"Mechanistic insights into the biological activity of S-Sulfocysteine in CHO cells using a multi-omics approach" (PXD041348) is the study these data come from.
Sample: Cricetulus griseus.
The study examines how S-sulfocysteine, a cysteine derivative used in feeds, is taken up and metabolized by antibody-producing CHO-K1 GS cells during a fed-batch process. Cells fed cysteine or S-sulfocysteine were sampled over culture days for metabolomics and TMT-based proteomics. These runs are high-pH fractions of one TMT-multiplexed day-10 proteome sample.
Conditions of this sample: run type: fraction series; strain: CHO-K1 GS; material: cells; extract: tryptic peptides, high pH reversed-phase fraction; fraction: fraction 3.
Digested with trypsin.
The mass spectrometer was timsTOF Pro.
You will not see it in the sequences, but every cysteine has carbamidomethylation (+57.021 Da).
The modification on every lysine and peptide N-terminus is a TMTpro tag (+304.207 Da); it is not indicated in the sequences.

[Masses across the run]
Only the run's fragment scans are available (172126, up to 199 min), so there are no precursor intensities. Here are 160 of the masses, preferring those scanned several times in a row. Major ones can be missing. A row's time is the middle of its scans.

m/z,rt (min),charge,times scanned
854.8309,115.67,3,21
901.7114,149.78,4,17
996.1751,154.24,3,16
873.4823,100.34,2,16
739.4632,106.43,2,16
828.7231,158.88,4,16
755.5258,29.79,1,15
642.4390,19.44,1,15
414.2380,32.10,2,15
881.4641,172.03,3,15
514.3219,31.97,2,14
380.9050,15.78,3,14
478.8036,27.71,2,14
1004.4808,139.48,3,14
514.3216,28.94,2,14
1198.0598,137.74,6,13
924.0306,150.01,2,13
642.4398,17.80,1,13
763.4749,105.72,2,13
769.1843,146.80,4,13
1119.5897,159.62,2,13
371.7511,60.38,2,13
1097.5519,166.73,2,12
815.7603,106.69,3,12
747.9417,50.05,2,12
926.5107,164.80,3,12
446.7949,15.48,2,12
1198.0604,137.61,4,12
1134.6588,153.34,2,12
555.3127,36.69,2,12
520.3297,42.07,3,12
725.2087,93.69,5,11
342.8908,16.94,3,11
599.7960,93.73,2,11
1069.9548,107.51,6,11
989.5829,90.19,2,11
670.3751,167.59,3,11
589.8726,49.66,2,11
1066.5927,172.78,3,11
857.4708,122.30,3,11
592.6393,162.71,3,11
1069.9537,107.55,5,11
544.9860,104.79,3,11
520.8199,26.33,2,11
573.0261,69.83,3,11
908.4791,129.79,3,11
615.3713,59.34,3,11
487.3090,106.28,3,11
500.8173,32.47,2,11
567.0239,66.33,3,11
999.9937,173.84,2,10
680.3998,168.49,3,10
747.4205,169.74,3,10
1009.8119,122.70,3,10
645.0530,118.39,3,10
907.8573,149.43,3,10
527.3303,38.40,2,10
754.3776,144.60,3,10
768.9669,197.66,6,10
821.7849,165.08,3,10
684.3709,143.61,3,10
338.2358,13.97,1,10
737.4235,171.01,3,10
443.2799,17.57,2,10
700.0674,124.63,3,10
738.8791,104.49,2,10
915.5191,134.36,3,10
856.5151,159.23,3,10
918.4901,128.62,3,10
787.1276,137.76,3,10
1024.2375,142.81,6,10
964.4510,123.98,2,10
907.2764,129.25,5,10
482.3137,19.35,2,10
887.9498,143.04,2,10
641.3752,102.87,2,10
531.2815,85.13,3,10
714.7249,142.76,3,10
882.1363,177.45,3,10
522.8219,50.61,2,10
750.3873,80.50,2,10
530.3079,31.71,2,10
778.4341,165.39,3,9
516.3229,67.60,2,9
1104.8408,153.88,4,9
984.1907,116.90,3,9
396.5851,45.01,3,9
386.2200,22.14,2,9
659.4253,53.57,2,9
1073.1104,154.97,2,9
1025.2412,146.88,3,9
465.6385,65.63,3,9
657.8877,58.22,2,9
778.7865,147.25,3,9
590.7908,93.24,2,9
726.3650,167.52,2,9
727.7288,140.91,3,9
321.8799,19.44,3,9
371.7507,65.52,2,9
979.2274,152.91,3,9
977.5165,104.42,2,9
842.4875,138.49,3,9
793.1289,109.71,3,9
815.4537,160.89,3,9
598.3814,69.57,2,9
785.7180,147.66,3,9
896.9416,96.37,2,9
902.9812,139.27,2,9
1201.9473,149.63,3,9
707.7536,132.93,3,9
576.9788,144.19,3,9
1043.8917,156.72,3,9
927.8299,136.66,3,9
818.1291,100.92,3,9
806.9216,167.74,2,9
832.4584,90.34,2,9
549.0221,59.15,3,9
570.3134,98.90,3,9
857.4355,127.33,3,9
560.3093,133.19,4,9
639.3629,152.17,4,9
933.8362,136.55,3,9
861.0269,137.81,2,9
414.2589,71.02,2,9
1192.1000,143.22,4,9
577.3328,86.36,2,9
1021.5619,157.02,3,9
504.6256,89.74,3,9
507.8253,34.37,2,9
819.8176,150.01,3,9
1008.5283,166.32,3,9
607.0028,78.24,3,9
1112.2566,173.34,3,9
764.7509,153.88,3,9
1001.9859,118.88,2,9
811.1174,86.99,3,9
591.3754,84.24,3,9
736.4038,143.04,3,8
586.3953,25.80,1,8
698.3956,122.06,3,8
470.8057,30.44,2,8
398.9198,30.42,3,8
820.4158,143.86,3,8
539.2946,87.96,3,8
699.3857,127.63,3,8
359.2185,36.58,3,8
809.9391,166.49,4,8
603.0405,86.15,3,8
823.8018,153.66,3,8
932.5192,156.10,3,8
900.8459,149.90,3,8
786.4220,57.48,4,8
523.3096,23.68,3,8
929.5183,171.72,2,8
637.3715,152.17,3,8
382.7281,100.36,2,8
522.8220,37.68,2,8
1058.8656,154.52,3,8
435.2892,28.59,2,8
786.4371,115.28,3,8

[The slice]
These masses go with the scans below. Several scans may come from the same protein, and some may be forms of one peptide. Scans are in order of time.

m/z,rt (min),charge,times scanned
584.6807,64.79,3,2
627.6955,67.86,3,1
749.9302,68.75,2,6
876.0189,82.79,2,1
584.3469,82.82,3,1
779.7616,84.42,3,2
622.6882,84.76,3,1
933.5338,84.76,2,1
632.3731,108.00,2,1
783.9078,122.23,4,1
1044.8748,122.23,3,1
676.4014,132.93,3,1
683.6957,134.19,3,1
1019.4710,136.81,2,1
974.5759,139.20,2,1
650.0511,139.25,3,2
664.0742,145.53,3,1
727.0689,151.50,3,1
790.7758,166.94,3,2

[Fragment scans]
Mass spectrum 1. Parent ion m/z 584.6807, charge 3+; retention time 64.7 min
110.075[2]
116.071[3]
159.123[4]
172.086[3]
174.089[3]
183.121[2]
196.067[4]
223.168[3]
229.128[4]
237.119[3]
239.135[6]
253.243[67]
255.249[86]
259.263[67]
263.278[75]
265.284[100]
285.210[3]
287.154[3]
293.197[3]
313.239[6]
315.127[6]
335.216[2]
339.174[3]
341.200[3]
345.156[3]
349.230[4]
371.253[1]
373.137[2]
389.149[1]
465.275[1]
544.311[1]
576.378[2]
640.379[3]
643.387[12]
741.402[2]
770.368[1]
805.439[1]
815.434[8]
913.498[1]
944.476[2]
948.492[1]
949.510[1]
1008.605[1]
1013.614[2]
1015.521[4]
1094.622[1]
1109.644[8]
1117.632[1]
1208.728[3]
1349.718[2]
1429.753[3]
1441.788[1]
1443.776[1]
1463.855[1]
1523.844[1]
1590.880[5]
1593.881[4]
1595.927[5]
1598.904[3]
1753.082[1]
Best match: KAEGDVAALNR, probability 90%
Source protein: Tropomyosin 4 (Tpm4, A0A8C2QIX5)
Explained peaks:
339.174 → y10+++
544.311 → y5
640.379 → b7++
643.387 → y6
815.434 → y8
944.476 → y9
1015.521 → y10
1109.644 → b5
1208.728 → b6
1463.855 → b9

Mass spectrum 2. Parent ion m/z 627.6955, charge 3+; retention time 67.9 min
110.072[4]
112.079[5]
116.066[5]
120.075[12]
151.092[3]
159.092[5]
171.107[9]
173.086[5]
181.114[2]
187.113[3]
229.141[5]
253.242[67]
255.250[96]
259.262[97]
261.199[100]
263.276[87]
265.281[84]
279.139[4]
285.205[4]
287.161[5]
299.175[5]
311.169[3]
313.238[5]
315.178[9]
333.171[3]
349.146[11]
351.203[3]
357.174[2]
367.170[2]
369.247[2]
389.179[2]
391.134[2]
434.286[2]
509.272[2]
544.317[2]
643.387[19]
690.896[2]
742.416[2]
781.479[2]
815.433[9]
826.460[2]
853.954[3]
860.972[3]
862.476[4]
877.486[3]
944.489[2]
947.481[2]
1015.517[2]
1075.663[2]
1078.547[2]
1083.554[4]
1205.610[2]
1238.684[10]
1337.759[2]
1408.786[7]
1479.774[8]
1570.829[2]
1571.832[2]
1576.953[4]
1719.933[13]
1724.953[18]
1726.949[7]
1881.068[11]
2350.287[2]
Relative to scan 1, this peptide measures about 129.04 Da heavier. Shared peaks include that scan's y5, y6, y8, y9 and y10. Shifted by that mass: scan 1's b5 to 1238.684 (b6 here), b6 to 1337.759 (b7 here).
Best match: EKAEGDVAALNR, probability 90%
Source protein: Tropomyosin 4 (Tpm4, A0A8C2QIX5)
Explained peaks:
544.317 → y5
643.387 → y6
815.433 → y8
944.489 → y9
1015.517 → y10
1238.684 → b6
1337.759 → b7
1408.786 → b8
1881.068 → p

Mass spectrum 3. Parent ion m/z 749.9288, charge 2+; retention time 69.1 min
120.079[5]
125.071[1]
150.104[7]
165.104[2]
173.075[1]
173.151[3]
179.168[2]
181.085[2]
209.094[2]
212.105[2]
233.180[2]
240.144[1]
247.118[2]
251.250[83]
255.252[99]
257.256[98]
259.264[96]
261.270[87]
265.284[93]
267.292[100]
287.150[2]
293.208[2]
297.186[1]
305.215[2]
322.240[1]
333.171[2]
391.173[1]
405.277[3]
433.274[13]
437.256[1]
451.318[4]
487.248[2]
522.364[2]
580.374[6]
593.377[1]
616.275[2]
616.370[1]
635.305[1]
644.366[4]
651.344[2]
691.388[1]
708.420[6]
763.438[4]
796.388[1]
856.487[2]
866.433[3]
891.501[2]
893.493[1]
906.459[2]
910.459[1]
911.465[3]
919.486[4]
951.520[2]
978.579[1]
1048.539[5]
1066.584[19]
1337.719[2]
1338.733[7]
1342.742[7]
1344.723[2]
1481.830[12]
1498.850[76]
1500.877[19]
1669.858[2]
Best match: QPNFQEK, probability 90%
Source protein: SEC23-interacting protein isoform X1 (Sec23ip, A0A8C2MIY7)
Explained peaks:
120.079 → F immonium
305.215 → tag ion
405.277 → a1
433.274 → b1
451.318 → y1
616.370 → a3
644.366 → b3
691.388 → y3-NH3
708.420 → y3
891.501 → a5
919.486 → b5
951.520 → y5-H2O
1048.539 → b6
1066.584 → y6
1498.850 → p

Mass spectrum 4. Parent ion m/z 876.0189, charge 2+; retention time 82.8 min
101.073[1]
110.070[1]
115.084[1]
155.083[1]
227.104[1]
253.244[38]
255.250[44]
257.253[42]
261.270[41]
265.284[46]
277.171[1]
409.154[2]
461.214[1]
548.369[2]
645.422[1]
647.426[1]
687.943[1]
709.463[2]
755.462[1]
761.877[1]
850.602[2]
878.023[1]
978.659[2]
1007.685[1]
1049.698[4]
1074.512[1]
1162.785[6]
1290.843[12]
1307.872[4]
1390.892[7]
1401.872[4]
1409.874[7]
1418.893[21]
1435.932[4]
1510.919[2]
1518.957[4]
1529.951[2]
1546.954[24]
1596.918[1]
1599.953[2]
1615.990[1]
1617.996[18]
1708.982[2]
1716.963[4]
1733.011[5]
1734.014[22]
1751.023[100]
Best match: KIQALQQQAD, probability 99%
Source protein: Tropomyosin 4 (Tpm4, A0A8C2QIX5)
Explained peaks:
850.602 → b2
978.659 → b3
1049.698 → b4
1162.785 → b5
1290.843 → b6
1401.872 → b7-NH3
1418.893 → b7
1518.957 → a8
1546.954 → b8
1617.996 → b9
1751.023 → p

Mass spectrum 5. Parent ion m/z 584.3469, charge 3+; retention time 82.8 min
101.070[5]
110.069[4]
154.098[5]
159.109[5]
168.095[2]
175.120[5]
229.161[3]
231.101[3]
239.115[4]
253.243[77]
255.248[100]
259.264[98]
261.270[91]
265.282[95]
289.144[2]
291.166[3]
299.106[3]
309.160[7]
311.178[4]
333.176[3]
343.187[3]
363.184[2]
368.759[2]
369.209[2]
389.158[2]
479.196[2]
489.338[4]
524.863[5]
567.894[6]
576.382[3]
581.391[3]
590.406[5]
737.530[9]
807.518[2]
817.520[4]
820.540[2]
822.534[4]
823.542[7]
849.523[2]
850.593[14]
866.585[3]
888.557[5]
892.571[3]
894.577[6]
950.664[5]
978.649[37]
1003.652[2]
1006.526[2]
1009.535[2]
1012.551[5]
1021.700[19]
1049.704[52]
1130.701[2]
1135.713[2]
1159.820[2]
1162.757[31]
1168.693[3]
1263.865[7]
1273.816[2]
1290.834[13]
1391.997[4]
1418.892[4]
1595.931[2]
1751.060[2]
The same neutral mass as scan 4, in a different charge state and at about the same time. Shared peaks include that scan's b2, b3, b4, b6 and b7.
Best match: KIQALQQQAD, probability 95%
Source protein: Tropomyosin 4 (Tpm4, A0A8C2QIX5)
Explained peaks:
101.070 → Q immonium
737.530 → b1
850.593 → b2
950.664 → a3
978.649 → b3
1021.700 → a4
1049.704 → b4
1273.816 → b6-NH3
1290.834 → b6
1418.892 → b7

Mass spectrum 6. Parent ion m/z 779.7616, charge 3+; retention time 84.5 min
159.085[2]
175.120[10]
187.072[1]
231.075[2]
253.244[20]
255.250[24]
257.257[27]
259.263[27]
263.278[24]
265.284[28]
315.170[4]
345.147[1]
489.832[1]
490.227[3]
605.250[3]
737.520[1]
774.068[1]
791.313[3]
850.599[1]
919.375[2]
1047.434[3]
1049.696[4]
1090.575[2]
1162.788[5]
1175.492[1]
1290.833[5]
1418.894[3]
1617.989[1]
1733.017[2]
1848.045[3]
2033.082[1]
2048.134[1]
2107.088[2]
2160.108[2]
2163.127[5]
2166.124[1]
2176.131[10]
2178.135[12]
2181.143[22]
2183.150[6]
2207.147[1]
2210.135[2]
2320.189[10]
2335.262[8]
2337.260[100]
Relative to scan 4, this peptide measures about 586.24 Da heavier. The peaks in common include that scan's b2, b4, b5, b6, b7 and b9.
Best match: KIQALQQQADDAEDR, probability 90%
Source protein: Tropomyosin 4 (Tpm4, A0A8C2QIX5)
Explained peaks:
175.120 → y1
489.832 → b3++
490.227 → y4
605.250 → y5
737.520 → b1
791.313 → y7
850.599 → b2
919.375 → y8
1047.434 → y9
1049.696 → b4
1162.788 → b5
1175.492 → y10
1290.833 → b6
1418.894 → b7
1617.989 → b9
1733.017 → b10
1848.045 → b11
2048.134 → b13
2337.260 → p

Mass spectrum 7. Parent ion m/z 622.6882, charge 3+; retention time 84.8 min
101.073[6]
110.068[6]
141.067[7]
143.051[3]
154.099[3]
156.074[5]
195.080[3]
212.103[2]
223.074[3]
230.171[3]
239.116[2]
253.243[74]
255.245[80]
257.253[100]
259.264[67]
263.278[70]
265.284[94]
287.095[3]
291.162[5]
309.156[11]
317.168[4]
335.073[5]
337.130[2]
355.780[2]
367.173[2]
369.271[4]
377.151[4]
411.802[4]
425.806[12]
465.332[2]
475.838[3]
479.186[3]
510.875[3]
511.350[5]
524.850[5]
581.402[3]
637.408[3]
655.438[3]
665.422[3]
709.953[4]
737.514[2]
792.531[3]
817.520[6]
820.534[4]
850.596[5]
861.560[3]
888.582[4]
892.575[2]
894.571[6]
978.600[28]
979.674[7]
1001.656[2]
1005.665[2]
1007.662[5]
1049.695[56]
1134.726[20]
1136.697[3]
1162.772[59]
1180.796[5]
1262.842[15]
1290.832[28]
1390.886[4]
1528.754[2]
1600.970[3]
Relative to scan 4, this peptide measures about 115.02 Da heavier. The peaks in common include that scan's b2, b4, b5 and b6.
Best match: KIQALQQQADD, probability 95%
Source protein: Tropomyosin 4 (Tpm4, A0A8C2QIX5)
Explained peaks:
425.806 → b2++
637.408 → b6-NH3++
709.953 → b7++
737.514 → b1
850.596 → b2
1049.695 → b4
1162.772 → b5
1262.842 → a6
1290.832 → b6
1600.970 → b9-NH3

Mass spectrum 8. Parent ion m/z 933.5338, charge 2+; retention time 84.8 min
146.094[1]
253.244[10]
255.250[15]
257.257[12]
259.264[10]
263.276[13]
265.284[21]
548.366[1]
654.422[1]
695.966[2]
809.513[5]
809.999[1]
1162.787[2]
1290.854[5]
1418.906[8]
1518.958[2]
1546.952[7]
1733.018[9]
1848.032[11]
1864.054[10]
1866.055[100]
Against scan 4, this peptide measures about 115.03 Da heavier. The peaks in common include that scan's b5, b6, b7 and b8. Moved by the same mass: that scan's b9 to 1733.018 (b10 here).
Best match: KIQALQQQADD, probability 90%
Source protein: Tropomyosin 4 (Tpm4, A0A8C2QIX5)
Explained peaks:
809.513 → b9++
1162.787 → b5
1290.854 → b6
1418.906 → b7
1546.952 → b8
1733.018 → b10

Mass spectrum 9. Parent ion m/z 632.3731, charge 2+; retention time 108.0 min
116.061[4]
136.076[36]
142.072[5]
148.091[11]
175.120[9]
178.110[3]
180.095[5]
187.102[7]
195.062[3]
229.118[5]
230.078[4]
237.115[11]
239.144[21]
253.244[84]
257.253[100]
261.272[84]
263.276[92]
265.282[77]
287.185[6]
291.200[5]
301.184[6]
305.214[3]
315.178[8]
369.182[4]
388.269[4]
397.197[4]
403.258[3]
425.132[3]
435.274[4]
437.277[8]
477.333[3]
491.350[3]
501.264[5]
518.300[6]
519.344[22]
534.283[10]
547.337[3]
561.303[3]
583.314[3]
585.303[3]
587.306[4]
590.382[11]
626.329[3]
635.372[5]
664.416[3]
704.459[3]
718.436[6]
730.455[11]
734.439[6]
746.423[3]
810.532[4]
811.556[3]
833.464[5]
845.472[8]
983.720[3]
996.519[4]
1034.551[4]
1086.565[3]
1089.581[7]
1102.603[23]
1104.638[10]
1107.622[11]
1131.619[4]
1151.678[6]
Best match: NDVIPFVR, probability 90%
Source protein: Kinetochore-associated protein 1 isoform X4 (LOC100766053, A0A9J7FYE9)
Explained peaks:
175.120 → y1
518.300 → y4
534.283 → b2
718.436 → a4
730.455 → y6
746.423 → b4
845.472 → y7

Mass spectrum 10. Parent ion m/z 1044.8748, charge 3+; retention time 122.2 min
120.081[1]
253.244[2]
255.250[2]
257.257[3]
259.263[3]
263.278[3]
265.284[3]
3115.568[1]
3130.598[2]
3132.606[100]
Best match: VIVQFQPSSVPDEWGTTQDGQTRPR, probability 60%; alternatively something else, probability 40%
Source protein: SEC23-interacting protein isoform X1 (Sec23ip, A0A8C2MIY7), if the peptide is right
Explained peaks:
120.081 → F immonium
3132.606 → p

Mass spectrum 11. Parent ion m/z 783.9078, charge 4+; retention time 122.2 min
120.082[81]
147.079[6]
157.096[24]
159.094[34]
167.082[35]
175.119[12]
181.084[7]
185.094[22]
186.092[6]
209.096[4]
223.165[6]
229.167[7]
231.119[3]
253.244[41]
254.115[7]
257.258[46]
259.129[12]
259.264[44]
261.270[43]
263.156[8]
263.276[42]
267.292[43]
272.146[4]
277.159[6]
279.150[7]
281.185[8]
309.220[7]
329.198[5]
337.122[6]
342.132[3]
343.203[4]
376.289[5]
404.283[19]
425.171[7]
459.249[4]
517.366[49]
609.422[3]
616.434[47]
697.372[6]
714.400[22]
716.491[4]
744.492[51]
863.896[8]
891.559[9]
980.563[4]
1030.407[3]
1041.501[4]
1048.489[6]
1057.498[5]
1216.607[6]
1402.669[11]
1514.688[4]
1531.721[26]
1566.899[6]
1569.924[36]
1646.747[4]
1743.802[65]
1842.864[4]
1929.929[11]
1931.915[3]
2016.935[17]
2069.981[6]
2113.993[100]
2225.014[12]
Best match: VIVQFQPSSVPDEWGTTQDGQTRPR, probability 99%
Source protein: SEC23-interacting protein isoform X1 (Sec23ip, A0A8C2MIY7)
Explained peaks:
120.082 → F immonium
159.094 → W immonium
175.119 → y1
342.132 → int(PDE)
376.289 → a1
404.283 → b1
517.366 → b2
616.434 → b3
697.372 → y6-NH3
714.400 → y6
744.492 → b4
863.896 → y15-NH3++
891.559 → b5
1041.501 → y9-NH3
1048.489 → y19-H2O++
1057.498 → y19++
1216.607 → y11
1402.669 → y12
1514.688 → y13-NH3
1531.721 → y13
1646.747 → y14
1743.802 → y15
1842.864 → y16
2016.935 → y18
2113.993 → y19
2225.014 → y20-NH3

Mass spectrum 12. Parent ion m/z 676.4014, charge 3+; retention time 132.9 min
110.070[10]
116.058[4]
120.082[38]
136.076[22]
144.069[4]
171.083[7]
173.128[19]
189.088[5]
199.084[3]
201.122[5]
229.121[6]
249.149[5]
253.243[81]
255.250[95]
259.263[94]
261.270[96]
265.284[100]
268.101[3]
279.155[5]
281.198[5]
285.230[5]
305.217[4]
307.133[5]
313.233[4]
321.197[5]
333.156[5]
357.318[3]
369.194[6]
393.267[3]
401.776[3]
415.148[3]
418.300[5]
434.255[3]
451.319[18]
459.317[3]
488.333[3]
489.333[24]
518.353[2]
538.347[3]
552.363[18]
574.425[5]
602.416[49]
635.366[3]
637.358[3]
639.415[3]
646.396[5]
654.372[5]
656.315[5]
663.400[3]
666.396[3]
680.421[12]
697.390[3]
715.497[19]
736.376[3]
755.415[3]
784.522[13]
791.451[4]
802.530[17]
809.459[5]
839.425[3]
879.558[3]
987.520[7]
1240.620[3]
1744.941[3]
Best match: LALISLDTSEQTK, probability 99%
Source protein: Kinetochore-associated protein 1 isoform X4 (LOC100766053, A0A9J7FYE9)
Explained peaks:
418.300 → b1
451.319 → y1
489.333 → b2
552.363 → y2
574.425 → a3
602.416 → b3
663.400 → y3-NH3
680.421 → y3
715.497 → b4
784.522 → b5-H2O
791.451 → y4-H2O
802.530 → b5
809.459 → y4

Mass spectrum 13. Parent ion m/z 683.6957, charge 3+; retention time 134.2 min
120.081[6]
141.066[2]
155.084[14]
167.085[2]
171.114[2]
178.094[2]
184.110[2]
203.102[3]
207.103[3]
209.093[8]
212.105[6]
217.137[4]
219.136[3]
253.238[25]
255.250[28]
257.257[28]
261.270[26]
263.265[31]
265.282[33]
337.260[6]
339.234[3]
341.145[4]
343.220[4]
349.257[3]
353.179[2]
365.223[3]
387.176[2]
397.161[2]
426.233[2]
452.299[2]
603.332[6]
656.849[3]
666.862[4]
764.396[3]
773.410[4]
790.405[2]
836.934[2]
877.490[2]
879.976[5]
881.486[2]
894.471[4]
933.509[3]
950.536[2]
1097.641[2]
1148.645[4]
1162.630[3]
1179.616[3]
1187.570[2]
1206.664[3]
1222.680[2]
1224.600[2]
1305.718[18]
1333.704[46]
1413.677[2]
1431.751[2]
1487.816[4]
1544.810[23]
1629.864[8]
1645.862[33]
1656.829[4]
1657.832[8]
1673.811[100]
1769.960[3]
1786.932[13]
Best match: not identified

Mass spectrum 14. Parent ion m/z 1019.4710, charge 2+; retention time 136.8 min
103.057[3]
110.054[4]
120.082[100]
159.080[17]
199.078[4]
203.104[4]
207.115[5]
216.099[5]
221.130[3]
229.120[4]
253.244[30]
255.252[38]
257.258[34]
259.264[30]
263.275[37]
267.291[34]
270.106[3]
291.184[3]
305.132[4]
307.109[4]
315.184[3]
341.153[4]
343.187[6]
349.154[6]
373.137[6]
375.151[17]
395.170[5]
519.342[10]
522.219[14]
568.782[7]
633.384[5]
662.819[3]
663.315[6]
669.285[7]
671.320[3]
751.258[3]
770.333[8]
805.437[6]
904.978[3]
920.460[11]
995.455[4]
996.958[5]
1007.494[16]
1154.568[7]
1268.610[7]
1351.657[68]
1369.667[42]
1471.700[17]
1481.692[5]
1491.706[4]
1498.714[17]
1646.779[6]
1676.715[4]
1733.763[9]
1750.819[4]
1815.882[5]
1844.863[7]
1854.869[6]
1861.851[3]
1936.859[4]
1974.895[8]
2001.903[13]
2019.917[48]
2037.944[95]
Best match: unassigned

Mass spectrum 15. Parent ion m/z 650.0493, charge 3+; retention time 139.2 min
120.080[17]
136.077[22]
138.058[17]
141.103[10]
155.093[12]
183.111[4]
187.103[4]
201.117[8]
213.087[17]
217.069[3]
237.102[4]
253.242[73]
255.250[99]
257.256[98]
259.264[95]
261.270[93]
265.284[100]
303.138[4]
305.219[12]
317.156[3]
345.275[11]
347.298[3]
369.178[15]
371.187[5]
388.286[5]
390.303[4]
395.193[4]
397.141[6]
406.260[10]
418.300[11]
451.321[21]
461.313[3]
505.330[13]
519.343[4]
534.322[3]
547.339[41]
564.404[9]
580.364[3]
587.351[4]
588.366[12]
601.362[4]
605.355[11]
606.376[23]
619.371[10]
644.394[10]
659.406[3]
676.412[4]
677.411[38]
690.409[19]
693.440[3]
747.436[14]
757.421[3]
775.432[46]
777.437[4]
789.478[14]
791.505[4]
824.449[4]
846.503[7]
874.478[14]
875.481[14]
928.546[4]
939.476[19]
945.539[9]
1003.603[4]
Best match: LEPMVAPDLNLK, probability 90%
Source protein: SEC23-interacting protein isoform X1 (Sec23ip, A0A8C2MIY7)
Explained peaks:
390.303 → a1
418.300 → b1
451.321 → y1
519.343 → a2
547.339 → b2
564.404 → y2
587.351 → y8++
644.394 → b3
747.436 → a4
757.421 → b4-H2O
775.432 → b4
945.539 → b6
1003.603 → y6

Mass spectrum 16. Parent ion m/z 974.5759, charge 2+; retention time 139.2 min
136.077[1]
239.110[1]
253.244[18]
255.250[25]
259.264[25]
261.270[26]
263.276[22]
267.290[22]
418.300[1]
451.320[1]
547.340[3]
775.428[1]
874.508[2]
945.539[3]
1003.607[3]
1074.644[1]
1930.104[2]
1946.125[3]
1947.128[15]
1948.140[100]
The same neutral mass as scan 15, in a different charge state and at about the same time. The peaks in common include that scan's b1, b2, b4, b6, y1 and y6.
Best match: LEPMVAPDLNLK, probability 90%
Source protein: SEC23-interacting protein isoform X1 (Sec23ip, A0A8C2MIY7)
Explained peaks:
418.300 → b1
451.320 → y1
547.340 → b2
775.428 → b4
874.508 → b5
945.539 → b6
1003.607 → y6
1074.644 → y7
1948.140 → p

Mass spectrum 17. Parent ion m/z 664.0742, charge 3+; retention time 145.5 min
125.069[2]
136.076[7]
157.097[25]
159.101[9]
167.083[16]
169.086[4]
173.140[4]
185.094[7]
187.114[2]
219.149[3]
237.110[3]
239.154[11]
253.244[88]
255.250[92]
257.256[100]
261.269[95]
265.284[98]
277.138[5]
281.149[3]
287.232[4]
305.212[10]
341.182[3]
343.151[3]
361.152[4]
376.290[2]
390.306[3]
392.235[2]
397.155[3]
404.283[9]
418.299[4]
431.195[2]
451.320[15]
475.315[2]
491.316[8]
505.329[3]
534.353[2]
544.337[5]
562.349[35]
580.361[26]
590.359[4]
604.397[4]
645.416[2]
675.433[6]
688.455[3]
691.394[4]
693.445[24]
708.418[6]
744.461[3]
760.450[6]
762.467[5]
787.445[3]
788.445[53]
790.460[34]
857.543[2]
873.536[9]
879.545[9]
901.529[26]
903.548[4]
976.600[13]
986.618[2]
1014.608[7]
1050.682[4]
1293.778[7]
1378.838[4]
Best match: VSAPELIPSVLEK, probability 99%
Source protein: Kinetochore-associated protein 1 isoform X4 (LOC100766053, A0A9J7FYE9)
Explained peaks:
305.212 → tag ion
376.290 → a1
404.283 → b1
451.320 → y1
491.316 → b2
534.353 → a3
544.337 → b3-H2O
562.349 → b3
580.361 → y2
675.433 → y3-H2O
693.445 → y3
760.450 → a5
788.445 → b5
873.536 → a6
879.545 → y5
901.529 → b6
976.600 → y6
986.618 → a7
1014.608 → b7

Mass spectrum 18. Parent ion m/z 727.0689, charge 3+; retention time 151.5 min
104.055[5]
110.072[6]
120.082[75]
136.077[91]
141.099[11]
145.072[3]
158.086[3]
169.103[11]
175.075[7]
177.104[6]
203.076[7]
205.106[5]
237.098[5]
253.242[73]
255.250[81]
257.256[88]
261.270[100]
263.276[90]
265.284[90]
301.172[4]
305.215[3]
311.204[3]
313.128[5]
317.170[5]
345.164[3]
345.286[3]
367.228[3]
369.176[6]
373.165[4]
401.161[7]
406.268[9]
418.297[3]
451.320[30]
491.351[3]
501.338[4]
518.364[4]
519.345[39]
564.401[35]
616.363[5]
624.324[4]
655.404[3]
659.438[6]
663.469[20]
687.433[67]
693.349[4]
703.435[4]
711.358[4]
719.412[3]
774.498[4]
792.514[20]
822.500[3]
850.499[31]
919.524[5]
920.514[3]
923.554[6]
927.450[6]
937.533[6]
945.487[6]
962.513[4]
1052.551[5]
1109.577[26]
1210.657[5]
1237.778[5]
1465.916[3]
Best match: TLPAYSDGFMEVLK, probability 99%
Source protein: Kinetochore-associated protein 1 isoform X4 (LOC100766053, A0A9J7FYE9)
Explained peaks:
104.055 → M immonium
120.082 → F immonium
136.077 → Y immonium
305.215 → tag ion
406.268 → b1
451.320 → y1
491.351 → a2
501.338 → b2-H2O
519.345 → b2
564.401 → y2
659.438 → a4
663.469 → y3
687.433 → b4
774.498 → y4-H2O
792.514 → y4
822.500 → a5
850.499 → b5
919.524 → b6-H2O
923.554 → y5
937.533 → b6
1052.551 → b7
1109.577 → b8

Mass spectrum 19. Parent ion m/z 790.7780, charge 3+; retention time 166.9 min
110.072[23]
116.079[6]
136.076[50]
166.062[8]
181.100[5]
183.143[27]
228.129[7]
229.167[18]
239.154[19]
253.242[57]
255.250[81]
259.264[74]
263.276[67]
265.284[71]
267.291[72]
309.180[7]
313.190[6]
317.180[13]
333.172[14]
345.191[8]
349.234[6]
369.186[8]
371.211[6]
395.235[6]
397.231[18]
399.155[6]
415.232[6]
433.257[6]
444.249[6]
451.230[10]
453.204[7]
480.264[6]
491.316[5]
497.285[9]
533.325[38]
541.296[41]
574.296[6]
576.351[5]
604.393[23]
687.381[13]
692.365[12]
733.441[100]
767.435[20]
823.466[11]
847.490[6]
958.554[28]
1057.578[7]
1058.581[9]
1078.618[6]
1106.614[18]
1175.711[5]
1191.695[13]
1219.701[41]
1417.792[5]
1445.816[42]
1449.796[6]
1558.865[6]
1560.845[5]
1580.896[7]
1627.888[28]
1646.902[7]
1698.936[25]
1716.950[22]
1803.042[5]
Best match: LDPHPELLPELSALPPINT, probability 99%
Source protein: [histone H3]-lysine(9) N-methyltransferase (Ehmt2, A0A8C2MWS8)
Explained peaks:
110.072 → H immonium
444.249 → y4
533.325 → b2
541.296 → y5
574.296 → int(PHPEL)
687.381 → int(PHPELL)
767.435 → b4
823.466 → b12++
1078.618 → a7
1106.614 → b7
1219.701 → b8
1417.792 → a10
1445.816 → b10
1558.865 → b11
1627.888 → b12-H2O
1698.936 → b13-H2O
1716.950 → b13

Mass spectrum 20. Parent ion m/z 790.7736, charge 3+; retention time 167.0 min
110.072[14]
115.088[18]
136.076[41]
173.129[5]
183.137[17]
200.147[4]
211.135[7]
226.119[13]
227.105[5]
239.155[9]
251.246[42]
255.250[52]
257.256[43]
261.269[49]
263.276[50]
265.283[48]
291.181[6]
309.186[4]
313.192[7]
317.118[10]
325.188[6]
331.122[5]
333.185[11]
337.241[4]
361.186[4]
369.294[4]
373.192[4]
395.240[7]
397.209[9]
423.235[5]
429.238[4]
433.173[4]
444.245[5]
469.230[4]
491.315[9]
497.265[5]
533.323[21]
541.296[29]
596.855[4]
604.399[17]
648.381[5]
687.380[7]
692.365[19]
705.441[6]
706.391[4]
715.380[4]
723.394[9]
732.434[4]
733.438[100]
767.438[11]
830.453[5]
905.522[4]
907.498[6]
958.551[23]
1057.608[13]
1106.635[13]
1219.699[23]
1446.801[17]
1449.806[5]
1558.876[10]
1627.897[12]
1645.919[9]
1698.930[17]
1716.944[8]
The same precursor as scan 19 and at about the same time. Recurring here: scan 19's b2, b4, b8, b11, b13, y4 and y5.
Best match: LDPHPELLPELSALPPINT, probability 99%
Source protein: [histone H3]-lysine(9) N-methyltransferase (Ehmt2, A0A8C2MWS8)
Explained peaks:
110.072 → H immonium
444.245 → y4
497.265 → b6++
533.323 → b2
541.296 → y5
723.394 → b10++
767.438 → b4
1219.699 → b8
1558.876 → b11
1627.897 → b12-H2O
1645.919 → b12
1698.930 → b13-H2O
1716.944 → b13

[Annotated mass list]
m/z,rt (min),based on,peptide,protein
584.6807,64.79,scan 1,KAEGDVAALNR,Tpm4
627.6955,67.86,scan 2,EKAEGDVAALNR,Tpm4
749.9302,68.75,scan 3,QPNFQEK,Sec23ip
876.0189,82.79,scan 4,KIQALQQQAD,Tpm4
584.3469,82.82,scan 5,KIQALQQQAD,Tpm4
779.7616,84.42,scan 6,KIQALQQQADDAEDR,Tpm4
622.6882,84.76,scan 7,KIQALQQQADD,Tpm4
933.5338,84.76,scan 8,KIQALQQQADD,Tpm4
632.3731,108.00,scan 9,NDVIPFVR,Kinetochore-associated protein 1 isoform X4 (A0A9J7FYE9)
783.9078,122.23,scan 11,VIVQFQPSSVPDEWGTTQDGQTRPR,Sec23ip
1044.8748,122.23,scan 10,VIVQFQPSSVPDEWGTTQDGQTRPR (uncertain),"Sec23ip, if the peptide is right"
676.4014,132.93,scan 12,LALISLDTSEQTK,Kinetochore-associated protein 1 isoform X4 (A0A9J7FYE9)
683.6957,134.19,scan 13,unassigned,-
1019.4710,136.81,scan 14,unassigned,-
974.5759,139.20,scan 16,LEPMVAPDLNLK,Sec23ip
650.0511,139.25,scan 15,LEPMVAPDLNLK,Sec23ip
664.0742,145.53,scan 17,VSAPELIPSVLEK,Kinetochore-associated protein 1 isoform X4 (A0A9J7FYE9)
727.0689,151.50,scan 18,TLPAYSDGFMEVLK,Kinetochore-associated protein 1 isoform X4 (A0A9J7FYE9)
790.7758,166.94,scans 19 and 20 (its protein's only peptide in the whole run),LDPHPELLPELSALPPINT,Ehmt2 (rests on one peptide)

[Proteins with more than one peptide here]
- Scans 1, 2, 4, 5, 6, 7 and 8: 5 peptides of Tropomyosin 4 (Tpm4, A0A8C2QIX5). These scans cover residues 13-27 and 43-54 of its 248 residues.
- Scans 3, 11, 15 and 16: 3 peptides of SEC23-interacting protein isoform X1 (Sec23ip, A0A8C2MIY7). These scans cover residues 395-419, 614-620 and 828-839 of its 996 residues. Scan 10 may belong here too.
- Scans 9, 12, 17 and 18: 4 peptides of Kinetochore-associated protein 1 isoform X4 (LOC100766053, A0A9J7FYE9). These scans cover residues 438-450, 504-517, 606-613 and 727-739 of its 2229 residues.